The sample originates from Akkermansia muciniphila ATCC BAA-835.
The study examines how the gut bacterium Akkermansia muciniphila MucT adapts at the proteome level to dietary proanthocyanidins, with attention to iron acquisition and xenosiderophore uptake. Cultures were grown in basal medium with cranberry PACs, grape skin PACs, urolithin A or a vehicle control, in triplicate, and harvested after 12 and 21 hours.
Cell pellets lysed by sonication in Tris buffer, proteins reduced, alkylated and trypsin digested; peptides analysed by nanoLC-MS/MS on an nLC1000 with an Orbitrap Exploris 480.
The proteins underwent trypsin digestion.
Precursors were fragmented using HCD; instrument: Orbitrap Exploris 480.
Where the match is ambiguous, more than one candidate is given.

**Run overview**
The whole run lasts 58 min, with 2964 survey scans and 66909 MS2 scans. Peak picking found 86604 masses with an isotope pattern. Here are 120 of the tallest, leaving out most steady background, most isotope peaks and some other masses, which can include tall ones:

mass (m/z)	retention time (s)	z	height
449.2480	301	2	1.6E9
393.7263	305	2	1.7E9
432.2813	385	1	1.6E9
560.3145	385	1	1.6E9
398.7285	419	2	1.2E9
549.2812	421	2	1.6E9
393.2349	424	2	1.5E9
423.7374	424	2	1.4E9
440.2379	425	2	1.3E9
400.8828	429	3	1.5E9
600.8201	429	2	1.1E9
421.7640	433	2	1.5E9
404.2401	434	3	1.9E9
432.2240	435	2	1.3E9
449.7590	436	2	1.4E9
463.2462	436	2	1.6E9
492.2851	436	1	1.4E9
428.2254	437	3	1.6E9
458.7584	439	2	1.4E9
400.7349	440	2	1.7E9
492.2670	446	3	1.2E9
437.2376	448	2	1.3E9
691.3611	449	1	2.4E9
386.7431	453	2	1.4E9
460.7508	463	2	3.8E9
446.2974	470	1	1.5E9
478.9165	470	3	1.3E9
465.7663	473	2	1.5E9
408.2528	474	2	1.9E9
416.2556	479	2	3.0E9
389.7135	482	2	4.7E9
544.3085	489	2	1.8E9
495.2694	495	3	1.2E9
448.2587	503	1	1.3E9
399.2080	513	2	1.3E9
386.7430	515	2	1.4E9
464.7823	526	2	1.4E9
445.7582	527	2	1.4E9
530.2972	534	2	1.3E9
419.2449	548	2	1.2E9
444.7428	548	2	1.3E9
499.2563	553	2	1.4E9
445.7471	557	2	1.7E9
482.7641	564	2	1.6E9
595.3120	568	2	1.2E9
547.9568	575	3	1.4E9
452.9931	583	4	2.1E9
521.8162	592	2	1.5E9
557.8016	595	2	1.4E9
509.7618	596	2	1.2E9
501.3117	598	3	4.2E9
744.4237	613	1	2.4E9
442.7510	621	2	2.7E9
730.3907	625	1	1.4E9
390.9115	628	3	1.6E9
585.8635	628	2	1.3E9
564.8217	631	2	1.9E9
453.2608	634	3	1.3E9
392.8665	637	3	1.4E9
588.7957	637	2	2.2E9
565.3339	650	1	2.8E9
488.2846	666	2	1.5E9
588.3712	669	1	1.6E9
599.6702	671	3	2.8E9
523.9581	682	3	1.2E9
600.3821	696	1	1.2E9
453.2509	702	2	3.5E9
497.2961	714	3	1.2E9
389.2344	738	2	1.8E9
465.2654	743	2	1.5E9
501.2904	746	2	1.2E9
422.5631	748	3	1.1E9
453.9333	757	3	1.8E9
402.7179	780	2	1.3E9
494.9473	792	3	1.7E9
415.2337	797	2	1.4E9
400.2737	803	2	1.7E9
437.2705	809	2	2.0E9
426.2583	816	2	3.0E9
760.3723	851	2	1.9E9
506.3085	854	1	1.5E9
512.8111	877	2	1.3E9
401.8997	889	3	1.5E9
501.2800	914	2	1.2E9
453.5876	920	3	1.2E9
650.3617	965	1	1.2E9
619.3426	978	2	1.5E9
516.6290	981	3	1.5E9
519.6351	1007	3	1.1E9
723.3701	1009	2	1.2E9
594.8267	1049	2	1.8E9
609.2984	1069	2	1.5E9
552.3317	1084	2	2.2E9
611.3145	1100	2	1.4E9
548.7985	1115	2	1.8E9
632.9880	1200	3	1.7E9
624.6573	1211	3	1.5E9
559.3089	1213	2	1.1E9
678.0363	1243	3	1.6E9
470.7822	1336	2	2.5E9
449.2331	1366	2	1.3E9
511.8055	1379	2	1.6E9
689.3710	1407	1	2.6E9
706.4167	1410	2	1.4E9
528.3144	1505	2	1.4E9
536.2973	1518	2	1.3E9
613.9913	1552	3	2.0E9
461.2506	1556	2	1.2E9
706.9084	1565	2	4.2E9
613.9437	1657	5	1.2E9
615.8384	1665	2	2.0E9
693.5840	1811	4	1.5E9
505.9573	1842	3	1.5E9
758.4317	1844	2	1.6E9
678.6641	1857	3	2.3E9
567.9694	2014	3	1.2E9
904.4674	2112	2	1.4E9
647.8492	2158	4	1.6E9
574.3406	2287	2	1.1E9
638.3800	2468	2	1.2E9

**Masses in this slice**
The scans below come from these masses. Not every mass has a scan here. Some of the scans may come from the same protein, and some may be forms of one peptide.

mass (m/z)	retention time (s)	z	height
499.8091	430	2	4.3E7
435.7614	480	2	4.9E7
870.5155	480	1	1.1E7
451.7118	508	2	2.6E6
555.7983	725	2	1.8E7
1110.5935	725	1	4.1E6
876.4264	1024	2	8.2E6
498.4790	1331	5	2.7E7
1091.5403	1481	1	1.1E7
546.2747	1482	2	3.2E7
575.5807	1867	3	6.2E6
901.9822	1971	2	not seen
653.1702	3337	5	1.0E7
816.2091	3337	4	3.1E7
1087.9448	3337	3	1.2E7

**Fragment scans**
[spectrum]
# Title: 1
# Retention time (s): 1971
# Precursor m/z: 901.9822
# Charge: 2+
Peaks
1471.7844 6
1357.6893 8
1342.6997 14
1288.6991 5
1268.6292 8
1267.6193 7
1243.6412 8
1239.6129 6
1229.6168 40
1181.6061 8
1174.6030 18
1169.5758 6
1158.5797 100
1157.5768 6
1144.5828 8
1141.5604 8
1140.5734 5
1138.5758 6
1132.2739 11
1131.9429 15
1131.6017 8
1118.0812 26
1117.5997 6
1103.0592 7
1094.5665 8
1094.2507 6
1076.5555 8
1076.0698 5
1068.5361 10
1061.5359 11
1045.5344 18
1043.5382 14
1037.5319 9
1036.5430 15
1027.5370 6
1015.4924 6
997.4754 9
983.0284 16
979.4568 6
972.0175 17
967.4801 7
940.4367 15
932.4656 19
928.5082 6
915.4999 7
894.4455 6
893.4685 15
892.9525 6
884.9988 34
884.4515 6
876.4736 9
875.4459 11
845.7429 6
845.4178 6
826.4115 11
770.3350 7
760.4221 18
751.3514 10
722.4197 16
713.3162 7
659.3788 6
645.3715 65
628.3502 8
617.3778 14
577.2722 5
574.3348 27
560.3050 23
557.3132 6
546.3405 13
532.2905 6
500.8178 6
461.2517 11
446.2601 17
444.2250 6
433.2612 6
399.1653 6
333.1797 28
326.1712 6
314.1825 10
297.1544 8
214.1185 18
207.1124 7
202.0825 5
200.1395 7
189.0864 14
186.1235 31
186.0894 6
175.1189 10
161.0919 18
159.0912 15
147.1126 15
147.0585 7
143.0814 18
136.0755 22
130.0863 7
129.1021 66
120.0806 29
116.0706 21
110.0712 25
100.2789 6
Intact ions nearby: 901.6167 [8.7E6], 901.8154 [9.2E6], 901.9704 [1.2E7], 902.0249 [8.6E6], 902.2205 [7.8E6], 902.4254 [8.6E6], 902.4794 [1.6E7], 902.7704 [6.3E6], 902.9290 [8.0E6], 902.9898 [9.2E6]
ID: KGQFLAPWDTVNIGEK (very likely)
Annotated peaks:
y10	1158.5797
y1-H2O	129.1021
b6	645.3715
y11	1229.6168
b2	186.1235
immonium F	120.0806
y3	333.1797
b5	574.3348
y5	560.3050
y7	760.4221
int. VN	214.1185
y4	446.2601
y1	147.1126
p-NH3²⁺	893.4685
immonium W	159.0912
a6	617.3778
y12	1342.6997
b9	1043.5382
a5	546.3405
b4	461.2517
y8	875.4459
y9	1061.5359
b3	314.1825
b6-NH3	628.3502
b3-NH3	297.1544
b12	1357.6893
y10-NH3	1141.5604
b11	1243.6412
b10	1144.5828
y1-NH3	130.0863
b4-NH3	444.2250
b8	928.5082
int. GQ	186.0894
b5-NH3	557.3132
y6	659.3788
int. PWD	399.1653
y10-H2O	1140.5734

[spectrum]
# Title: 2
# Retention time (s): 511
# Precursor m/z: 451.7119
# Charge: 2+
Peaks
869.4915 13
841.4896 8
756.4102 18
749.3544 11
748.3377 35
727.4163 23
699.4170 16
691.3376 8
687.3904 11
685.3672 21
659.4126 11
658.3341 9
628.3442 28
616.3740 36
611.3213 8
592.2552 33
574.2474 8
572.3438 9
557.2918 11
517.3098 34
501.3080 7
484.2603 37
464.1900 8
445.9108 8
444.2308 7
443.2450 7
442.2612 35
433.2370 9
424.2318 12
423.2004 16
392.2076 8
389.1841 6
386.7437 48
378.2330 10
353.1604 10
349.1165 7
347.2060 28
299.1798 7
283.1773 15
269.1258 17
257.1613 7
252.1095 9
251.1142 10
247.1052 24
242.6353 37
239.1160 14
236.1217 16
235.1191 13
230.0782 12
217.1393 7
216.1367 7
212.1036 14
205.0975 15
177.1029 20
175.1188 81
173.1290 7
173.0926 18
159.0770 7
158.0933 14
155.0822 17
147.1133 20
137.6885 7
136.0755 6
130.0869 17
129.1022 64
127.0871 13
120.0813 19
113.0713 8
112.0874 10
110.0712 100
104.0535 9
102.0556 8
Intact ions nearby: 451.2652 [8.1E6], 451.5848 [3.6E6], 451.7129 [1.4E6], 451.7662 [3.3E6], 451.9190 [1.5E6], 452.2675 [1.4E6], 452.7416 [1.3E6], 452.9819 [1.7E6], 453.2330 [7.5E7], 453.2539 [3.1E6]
ID: GPGVQEGCR (near certain)
Annotated peaks:
y1	175.1188
y7	748.3377
y5	592.2552
b2	155.0822
y8²⁺	423.2004
b3	212.1036
y1-NH3	158.0933
a2	127.0871
immonium R-NH3	112.0874
y4	464.1900
immonium E	102.0556
y5-H2O	574.2474

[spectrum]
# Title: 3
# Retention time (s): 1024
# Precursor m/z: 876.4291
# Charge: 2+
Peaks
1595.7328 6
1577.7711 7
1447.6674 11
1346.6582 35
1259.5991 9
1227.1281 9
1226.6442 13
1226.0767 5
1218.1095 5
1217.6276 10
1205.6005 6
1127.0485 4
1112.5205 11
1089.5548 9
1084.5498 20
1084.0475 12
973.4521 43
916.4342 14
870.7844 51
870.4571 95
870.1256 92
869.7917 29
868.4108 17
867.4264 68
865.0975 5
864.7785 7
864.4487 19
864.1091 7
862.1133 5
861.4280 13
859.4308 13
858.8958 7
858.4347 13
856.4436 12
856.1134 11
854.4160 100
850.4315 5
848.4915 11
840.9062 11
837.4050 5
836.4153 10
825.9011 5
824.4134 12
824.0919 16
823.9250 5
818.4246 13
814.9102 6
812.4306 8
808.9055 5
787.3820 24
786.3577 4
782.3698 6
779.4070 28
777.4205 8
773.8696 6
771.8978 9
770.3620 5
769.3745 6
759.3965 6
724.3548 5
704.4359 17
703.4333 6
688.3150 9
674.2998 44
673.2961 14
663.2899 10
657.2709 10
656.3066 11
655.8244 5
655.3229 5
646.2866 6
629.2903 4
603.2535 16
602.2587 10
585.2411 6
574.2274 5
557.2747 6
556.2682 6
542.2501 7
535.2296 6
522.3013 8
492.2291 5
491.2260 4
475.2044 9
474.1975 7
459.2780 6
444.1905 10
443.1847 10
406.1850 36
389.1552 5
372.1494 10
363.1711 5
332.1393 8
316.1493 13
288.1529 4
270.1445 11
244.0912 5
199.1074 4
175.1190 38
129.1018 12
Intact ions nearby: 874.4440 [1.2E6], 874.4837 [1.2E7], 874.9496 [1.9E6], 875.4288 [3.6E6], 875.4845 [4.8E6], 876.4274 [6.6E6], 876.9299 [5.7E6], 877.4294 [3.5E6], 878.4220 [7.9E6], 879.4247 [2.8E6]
ID: TSVTSFRGPGVQEGC[+71.0371]R (likely)
Annotated peaks:
p-H2O²⁺	867.4264
y9	973.4521
y1	175.1190
y3	406.1850
b13	1346.6582
b7	779.4070
y8	916.4342
b8-H2O	818.4246
y10-NH3	1112.5205
y13-NH3	1447.6674
b3-H2O	270.1445
y5	663.2899
b8	836.4153
b12	1217.6276
y11-NH3	1259.5991
b11	1089.5548
y2-NH3	332.1393
y14-NH3²⁺	773.8696
y4	535.2296
y10-H2O²⁺	556.2682
y3-NH3	389.1552
y15²⁺	825.9011
y13-NH3²⁺	724.3548
b3	288.1529

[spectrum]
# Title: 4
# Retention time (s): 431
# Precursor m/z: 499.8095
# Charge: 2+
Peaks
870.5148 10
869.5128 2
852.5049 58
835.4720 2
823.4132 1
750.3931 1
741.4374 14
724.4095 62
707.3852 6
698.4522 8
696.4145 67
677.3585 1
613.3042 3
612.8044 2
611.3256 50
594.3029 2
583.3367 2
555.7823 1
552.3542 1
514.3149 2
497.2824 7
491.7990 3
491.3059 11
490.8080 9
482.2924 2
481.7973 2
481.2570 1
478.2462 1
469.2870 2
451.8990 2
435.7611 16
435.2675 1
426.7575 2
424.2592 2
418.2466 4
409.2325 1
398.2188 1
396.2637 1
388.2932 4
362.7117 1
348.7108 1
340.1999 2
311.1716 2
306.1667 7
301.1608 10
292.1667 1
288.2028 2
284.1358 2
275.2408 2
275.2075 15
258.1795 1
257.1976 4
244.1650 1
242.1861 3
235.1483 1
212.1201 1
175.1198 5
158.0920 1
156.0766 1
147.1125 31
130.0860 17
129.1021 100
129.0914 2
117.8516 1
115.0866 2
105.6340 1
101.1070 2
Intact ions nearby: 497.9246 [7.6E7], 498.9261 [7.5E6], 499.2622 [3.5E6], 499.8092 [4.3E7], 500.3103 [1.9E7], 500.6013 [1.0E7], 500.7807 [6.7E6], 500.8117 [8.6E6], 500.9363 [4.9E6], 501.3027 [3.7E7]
ID: SGRPVNIKK (near certain)
Annotated peaks:
y1-H2O	129.1021
a7	696.4145
b7	724.4095
b8	852.5049
b6	611.3256
y1	147.1125
y1-NH3	130.0860
y2	275.2075
p-H2O²⁺ iso1	491.3059
b3	301.1608
p-H2O²⁺	490.8080
y6	698.4522
b6²⁺	306.1667
b5	497.2824
b7-NH3	707.3852
y2-H2O	257.1976
y3	388.2932
b8-NH3²⁺	418.2466
int. IK	242.1861
int. PVN	311.1716
immonium K	101.1070
a5	469.2870
b3-NH3	284.1358
b6-NH3	594.3029
b8²⁺	426.7575
b8-NH3	835.4720
b7²⁺	362.7117
int. PVNIK	552.3542
b4	398.2188
y2-NH3	258.1795

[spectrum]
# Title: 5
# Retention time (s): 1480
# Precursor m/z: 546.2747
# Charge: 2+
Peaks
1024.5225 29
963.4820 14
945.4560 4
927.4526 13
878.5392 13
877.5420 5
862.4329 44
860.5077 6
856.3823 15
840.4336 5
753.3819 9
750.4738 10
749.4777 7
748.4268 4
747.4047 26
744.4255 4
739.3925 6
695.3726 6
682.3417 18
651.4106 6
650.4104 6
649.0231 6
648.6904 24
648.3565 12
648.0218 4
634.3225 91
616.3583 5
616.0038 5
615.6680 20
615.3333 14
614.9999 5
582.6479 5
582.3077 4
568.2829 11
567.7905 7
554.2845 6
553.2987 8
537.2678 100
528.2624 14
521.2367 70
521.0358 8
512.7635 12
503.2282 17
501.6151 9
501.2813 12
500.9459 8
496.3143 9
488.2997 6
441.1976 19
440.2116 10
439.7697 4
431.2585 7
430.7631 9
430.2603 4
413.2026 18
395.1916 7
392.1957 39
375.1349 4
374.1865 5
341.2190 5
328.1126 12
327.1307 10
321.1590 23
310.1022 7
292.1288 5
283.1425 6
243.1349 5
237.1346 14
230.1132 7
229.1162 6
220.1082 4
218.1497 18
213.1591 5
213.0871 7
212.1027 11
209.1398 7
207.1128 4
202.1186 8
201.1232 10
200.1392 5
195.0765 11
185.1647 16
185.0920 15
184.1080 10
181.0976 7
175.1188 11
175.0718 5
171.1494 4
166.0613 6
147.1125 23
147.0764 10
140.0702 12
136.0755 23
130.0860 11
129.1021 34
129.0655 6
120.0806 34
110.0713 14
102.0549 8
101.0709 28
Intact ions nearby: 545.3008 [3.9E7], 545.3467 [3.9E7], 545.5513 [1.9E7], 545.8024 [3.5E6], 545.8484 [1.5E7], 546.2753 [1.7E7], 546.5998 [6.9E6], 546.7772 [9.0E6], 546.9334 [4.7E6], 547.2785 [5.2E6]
ID: QTDLLEACAK (near certain)
Annotated peaks:
p-H2O²⁺	537.2678
y6	634.3225
y5	521.2367
y8	862.4329
y4	392.1957
y1-H2O	129.1021
a1	101.0709
y7	747.4047
y1	147.1125
y3	321.1590
b4-NH3	441.1976
y2	218.1497
b6-H2O	682.3417
y5-H2O	503.2282
b8-H2O	856.3823
y9	963.4820
b3-NH3	328.1126
y1-NH3	130.0860
b2-H2O	212.1027
y2-NH3	201.1232
b4-H2O	440.2116
b3-H2O	327.1307
b7-H2O	753.3819
b5-H2O	553.2987
immonium E	102.0549
a2	202.1186
b2-NH3	213.0871
b2	230.1132
int. DL	229.1162
b5-NH3	554.2845
y2-H2O	200.1392
y4-H2O	374.1865
int. LE	243.1349
int. EACA	375.1349

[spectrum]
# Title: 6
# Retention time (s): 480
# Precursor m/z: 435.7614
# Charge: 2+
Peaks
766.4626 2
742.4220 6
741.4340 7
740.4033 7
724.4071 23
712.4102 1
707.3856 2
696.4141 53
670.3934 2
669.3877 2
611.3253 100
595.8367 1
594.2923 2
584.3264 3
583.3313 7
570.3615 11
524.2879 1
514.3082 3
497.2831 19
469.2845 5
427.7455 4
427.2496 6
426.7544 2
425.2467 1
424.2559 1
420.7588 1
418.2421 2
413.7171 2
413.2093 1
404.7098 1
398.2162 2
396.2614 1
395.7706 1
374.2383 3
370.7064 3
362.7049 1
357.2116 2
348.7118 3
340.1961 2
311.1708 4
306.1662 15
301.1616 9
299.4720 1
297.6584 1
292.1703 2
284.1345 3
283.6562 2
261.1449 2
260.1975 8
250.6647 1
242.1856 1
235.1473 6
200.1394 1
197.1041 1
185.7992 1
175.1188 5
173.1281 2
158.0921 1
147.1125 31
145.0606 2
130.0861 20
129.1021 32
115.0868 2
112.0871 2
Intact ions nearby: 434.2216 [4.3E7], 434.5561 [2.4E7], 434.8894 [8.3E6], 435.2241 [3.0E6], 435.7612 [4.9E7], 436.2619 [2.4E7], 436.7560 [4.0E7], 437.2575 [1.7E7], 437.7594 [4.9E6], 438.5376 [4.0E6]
Against scan 4, this peptide measures about 128.10 Da lighter. The peaks in common include that scan's b3, b4, b5, b6, b6²⁺, b7, b7²⁺ and y1. Shifted by that mass: scan 4's y3 to 260.1975 (y2 here), y6 to 570.3615 (y5 here).
ID: SGRPVNIK (near certain)
Annotated peaks:
b6	611.3253
a7	696.4141
y1-H2O	129.1021
y1	147.1125
b7	724.4071
y1-NH3	130.0861
b5	497.2831
b6²⁺	306.1662
y5	570.3615
b3	301.1616
y2	260.1975
a6	583.3313
p-NH3²⁺	427.2496
a5	469.2845
int. PVN	311.1708
y3	374.2383
b3-NH3	284.1345
b7-NH3	707.3856
y3-NH3	357.2116
b6-NH3	594.2923
p-H2O²⁺	426.7544
y7-NH3	766.4626
b2	145.0606
b4	398.2162
immonium R-NH3	112.0871
int. PVNI	424.2559
y2-H2O	242.1856
b7²⁺	362.7049

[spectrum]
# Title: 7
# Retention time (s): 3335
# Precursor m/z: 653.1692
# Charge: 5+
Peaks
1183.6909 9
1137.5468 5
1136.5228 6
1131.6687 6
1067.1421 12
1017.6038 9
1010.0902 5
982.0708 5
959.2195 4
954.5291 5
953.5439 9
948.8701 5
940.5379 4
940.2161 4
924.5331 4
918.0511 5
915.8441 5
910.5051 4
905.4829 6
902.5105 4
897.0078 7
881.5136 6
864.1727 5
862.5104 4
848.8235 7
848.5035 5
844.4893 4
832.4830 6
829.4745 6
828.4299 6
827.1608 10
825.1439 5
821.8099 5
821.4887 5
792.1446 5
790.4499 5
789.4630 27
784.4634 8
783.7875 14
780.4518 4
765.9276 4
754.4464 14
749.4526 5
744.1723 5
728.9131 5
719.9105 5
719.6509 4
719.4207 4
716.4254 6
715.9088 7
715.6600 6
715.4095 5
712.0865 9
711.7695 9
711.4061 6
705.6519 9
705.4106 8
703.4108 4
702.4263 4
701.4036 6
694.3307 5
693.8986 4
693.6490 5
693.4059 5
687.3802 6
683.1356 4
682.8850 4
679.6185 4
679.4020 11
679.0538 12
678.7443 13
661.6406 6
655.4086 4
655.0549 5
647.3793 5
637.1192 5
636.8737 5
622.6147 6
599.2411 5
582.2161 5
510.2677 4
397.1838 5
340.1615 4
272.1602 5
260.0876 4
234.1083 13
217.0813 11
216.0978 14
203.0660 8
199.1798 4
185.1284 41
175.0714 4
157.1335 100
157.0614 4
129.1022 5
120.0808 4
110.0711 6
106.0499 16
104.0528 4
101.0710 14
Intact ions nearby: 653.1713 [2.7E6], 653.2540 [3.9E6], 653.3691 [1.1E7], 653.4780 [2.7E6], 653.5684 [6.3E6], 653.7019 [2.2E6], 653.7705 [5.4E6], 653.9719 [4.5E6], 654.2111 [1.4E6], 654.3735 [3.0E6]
ID: ALSDGPNQIPLHLLEGVLKRLQSIHQAVQS (near certain)
Annotated peaks:
a2	157.1335
b2	185.1284
y21³⁺	789.4630
y1	106.0499
y13²⁺	754.4464
immonium Q	101.0710
y2-H2O	216.0978
y2	234.1083
y2-NH3	217.0813
y22³⁺	827.1608
y17²⁺	953.5439
y21²⁺	1183.6909
int. SD	203.0660
y16²⁺	897.0078
immonium H	110.0711
y15²⁺	832.4830
b16²⁺	828.4299
y18²⁺	1010.0902
b3	272.1602
int. GPNQ	397.1838
int. SDG	260.0876
int. SD-CO	175.0714
int. PLHLLE	703.4108
int. PNQ	340.1615
y25³⁺	940.2161
y26³⁺	959.2195
y19³⁺	719.4207

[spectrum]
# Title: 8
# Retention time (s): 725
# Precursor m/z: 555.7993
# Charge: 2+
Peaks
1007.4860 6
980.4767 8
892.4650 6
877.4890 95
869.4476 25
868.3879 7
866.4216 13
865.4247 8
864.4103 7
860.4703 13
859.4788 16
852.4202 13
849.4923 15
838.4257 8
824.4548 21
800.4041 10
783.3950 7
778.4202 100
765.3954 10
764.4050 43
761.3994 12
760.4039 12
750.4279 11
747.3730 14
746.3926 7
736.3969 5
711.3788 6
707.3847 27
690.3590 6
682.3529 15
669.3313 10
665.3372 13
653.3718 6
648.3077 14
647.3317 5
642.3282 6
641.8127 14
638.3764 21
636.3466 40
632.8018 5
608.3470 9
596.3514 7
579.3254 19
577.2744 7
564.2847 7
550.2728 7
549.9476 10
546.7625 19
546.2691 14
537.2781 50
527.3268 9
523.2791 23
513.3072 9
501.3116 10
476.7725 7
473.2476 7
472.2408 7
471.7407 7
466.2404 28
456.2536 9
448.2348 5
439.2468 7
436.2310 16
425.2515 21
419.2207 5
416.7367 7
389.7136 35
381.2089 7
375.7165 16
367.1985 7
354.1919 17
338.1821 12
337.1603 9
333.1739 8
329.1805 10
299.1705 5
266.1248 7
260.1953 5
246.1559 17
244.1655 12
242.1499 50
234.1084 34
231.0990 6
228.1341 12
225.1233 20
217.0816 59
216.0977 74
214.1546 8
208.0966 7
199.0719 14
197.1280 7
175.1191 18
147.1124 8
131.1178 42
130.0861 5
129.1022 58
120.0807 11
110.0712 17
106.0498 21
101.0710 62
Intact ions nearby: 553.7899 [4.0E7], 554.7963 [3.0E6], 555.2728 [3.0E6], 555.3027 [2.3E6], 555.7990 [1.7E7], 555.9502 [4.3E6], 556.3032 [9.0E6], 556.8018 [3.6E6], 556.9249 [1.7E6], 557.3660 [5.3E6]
ID: LQSIHQAVQS (near certain)
Annotated peaks:
b7	778.4202
b8	877.4890
y2-H2O	216.0977
immonium Q	101.0710
y2-NH3	217.0816
b2	242.1499
y7-H2O	764.4050
b7²⁺	389.7136
y2	234.1084
int. QSIH	466.2404
b6	707.3847
y8	869.4476
y1	106.0498
b2-NH3	225.1233
b5	579.3254
b6²⁺	354.1919
immonium H	110.0712
int. HQAV	436.2310
b8-H2O	859.4788
a8	849.4923
y8-NH3	852.4202
b8-NH3	860.4703
b7-NH3	761.3994
int. SIH	338.1821
b7-H2O	760.4039
int. VQ	228.1341
a7	750.4279
y7-NH3	765.3954
y6	669.3313
b3	329.1805
int. HQA	337.1603
y3	333.1739
a2	214.1546
y9-NH3	980.4767
b8²⁺	439.2468
int. HQ	266.1248
b6-NH3	690.3590
int. QAV	299.1705
Probable second peptide in the scan: TGKWHLVNR [z=2] - y1 175.1191, b4 473.2476, y4 501.3116, y5 638.3764, y6 824.4548

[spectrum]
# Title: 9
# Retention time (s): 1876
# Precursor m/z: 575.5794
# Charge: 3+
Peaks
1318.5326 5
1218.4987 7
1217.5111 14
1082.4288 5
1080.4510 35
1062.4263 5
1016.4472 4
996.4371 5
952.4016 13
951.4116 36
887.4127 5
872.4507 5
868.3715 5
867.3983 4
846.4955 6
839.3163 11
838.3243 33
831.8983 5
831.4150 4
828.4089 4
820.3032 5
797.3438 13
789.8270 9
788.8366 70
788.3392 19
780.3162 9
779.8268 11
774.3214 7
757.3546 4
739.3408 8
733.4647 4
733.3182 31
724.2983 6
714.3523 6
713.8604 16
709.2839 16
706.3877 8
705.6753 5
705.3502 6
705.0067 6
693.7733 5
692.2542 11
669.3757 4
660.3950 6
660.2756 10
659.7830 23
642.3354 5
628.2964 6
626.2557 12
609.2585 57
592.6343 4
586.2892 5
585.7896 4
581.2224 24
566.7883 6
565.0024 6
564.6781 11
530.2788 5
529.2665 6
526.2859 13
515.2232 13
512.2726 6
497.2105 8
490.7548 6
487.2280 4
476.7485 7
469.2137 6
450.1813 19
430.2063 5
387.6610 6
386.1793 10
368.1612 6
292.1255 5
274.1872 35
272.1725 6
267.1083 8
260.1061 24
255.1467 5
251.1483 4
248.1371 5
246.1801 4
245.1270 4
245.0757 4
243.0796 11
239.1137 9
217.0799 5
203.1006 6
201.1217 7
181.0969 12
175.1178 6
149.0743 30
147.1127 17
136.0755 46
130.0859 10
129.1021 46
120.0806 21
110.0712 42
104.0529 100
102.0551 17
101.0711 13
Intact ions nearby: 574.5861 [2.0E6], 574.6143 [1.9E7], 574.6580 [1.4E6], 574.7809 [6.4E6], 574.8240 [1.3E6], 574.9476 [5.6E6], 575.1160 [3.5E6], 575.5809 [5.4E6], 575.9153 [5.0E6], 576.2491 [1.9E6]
ID: no confident match

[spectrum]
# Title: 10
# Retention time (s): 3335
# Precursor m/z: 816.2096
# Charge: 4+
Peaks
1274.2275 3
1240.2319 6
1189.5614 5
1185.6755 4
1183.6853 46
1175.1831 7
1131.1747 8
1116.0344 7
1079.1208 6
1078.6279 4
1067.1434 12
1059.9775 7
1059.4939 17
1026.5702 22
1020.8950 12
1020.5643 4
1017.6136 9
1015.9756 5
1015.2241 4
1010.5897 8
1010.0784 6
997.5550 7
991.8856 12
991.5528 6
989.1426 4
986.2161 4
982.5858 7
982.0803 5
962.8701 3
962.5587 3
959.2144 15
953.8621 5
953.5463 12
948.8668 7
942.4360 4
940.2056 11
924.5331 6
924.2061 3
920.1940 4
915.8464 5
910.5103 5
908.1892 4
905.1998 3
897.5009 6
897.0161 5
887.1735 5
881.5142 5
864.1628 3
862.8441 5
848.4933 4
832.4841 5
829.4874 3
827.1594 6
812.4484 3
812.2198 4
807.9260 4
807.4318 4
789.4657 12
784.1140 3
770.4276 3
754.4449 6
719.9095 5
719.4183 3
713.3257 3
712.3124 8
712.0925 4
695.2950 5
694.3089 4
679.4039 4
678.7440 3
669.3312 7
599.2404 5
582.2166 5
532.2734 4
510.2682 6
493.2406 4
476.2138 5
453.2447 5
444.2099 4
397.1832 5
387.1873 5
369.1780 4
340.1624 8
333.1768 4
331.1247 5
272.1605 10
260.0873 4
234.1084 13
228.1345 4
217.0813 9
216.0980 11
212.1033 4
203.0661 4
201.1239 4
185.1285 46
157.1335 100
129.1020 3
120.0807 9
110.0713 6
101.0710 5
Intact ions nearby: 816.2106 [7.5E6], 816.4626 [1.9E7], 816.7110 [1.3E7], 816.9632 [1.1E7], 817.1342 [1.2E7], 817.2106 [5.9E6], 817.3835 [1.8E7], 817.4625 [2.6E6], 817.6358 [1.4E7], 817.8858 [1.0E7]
The same neutral mass as scan 7, at another charge and at about the same time. The peaks in common include that scan's y15²⁺, y17²⁺, y19³⁺, y21²⁺, y21³⁺, y22³⁺, y25³⁺ and y26³⁺.
ID: ALSDGPNQIPLHLLEGVLKRLQSIHQAVQS (near certain)
Annotated peaks:
a2	157.1335
b2	185.1285
y21²⁺	1183.6853
y28³⁺	1026.5702
y26³⁺	959.2144
y2	234.1084
y21³⁺	789.4657
y17²⁺	953.5463
y25³⁺	940.2056
y2-H2O	216.0980
b3	272.1605
y2-NH3	217.0813
int. PNQ	340.1624
y27³⁺	997.5550
y6	669.3312
y21-NH3²⁺	1175.1831
immonium H	110.0713
y13²⁺	754.4449
y22²⁺	1240.2319
y22³⁺	827.1594
y19²⁺ iso1	1079.1208
y15²⁺	832.4841
int. GPNQ	397.1832
immonium Q	101.0710
b4	387.1873
int. PNQI	453.2447
b4-H2O	369.1780
int. VQ	228.1345
y5	532.2734
int. SD	203.0661
b5	444.2099
int. SDG	260.0873
int. PN	212.1033
y19²⁺	1078.6279
int. LS	201.1239
y3	333.1768
y19³⁺	719.4183

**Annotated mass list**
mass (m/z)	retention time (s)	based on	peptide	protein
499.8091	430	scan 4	SGRPVNIKK	3-deoxy-8-phosphooctulonate synthase (B2UPX8)
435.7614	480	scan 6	SGRPVNIK	3-deoxy-8-phosphooctulonate synthase (B2UPX8)
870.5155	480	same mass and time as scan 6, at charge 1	SGRPVNIK	3-deoxy-8-phosphooctulonate synthase (B2UPX8)
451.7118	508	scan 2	GPGVQEGCR	3-deoxy-8-phosphooctulonate synthase (B2UPX8)
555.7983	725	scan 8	LQSIHQAVQS	3-deoxy-8-phosphooctulonate synthase (B2UPX8)
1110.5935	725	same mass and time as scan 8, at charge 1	LQSIHQAVQS	3-deoxy-8-phosphooctulonate synthase (B2UPX8)
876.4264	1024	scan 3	TSVTSFRGPGVQEGC[+71.0371]R (uncertain)	3-deoxy-8-phosphooctulonate synthase (B2UPX8), if the peptide is right
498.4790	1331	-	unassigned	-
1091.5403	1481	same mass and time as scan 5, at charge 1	QTDLLEACAK	3-deoxy-8-phosphooctulonate synthase (B2UPX8)
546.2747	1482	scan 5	QTDLLEACAK	3-deoxy-8-phosphooctulonate synthase (B2UPX8)
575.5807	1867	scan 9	unassigned	-
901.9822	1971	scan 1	KGQFLAPWDTVNIGEK	3-deoxy-8-phosphooctulonate synthase (B2UPX8)
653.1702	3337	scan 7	ALSDGPNQIPLHLLEGVLKRLQSIHQAVQS	3-deoxy-8-phosphooctulonate synthase (B2UPX8)
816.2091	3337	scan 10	ALSDGPNQIPLHLLEGVLKRLQSIHQAVQS	3-deoxy-8-phosphooctulonate synthase (B2UPX8)
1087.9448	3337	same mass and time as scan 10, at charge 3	ALSDGPNQIPLHLLEGVLKRLQSIHQAVQS	3-deoxy-8-phosphooctulonate synthase (B2UPX8)

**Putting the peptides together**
- Scans 1, 2, 4, 5, 6, 7, 8 and 10: 7 peptides of 3-deoxy-8-phosphooctulonate synthase (Amuc_0676, B2UPX8). These scans cover residues 67-75, 117-150 and 242-271 of its 271 residues. Scan 3 may belong here too.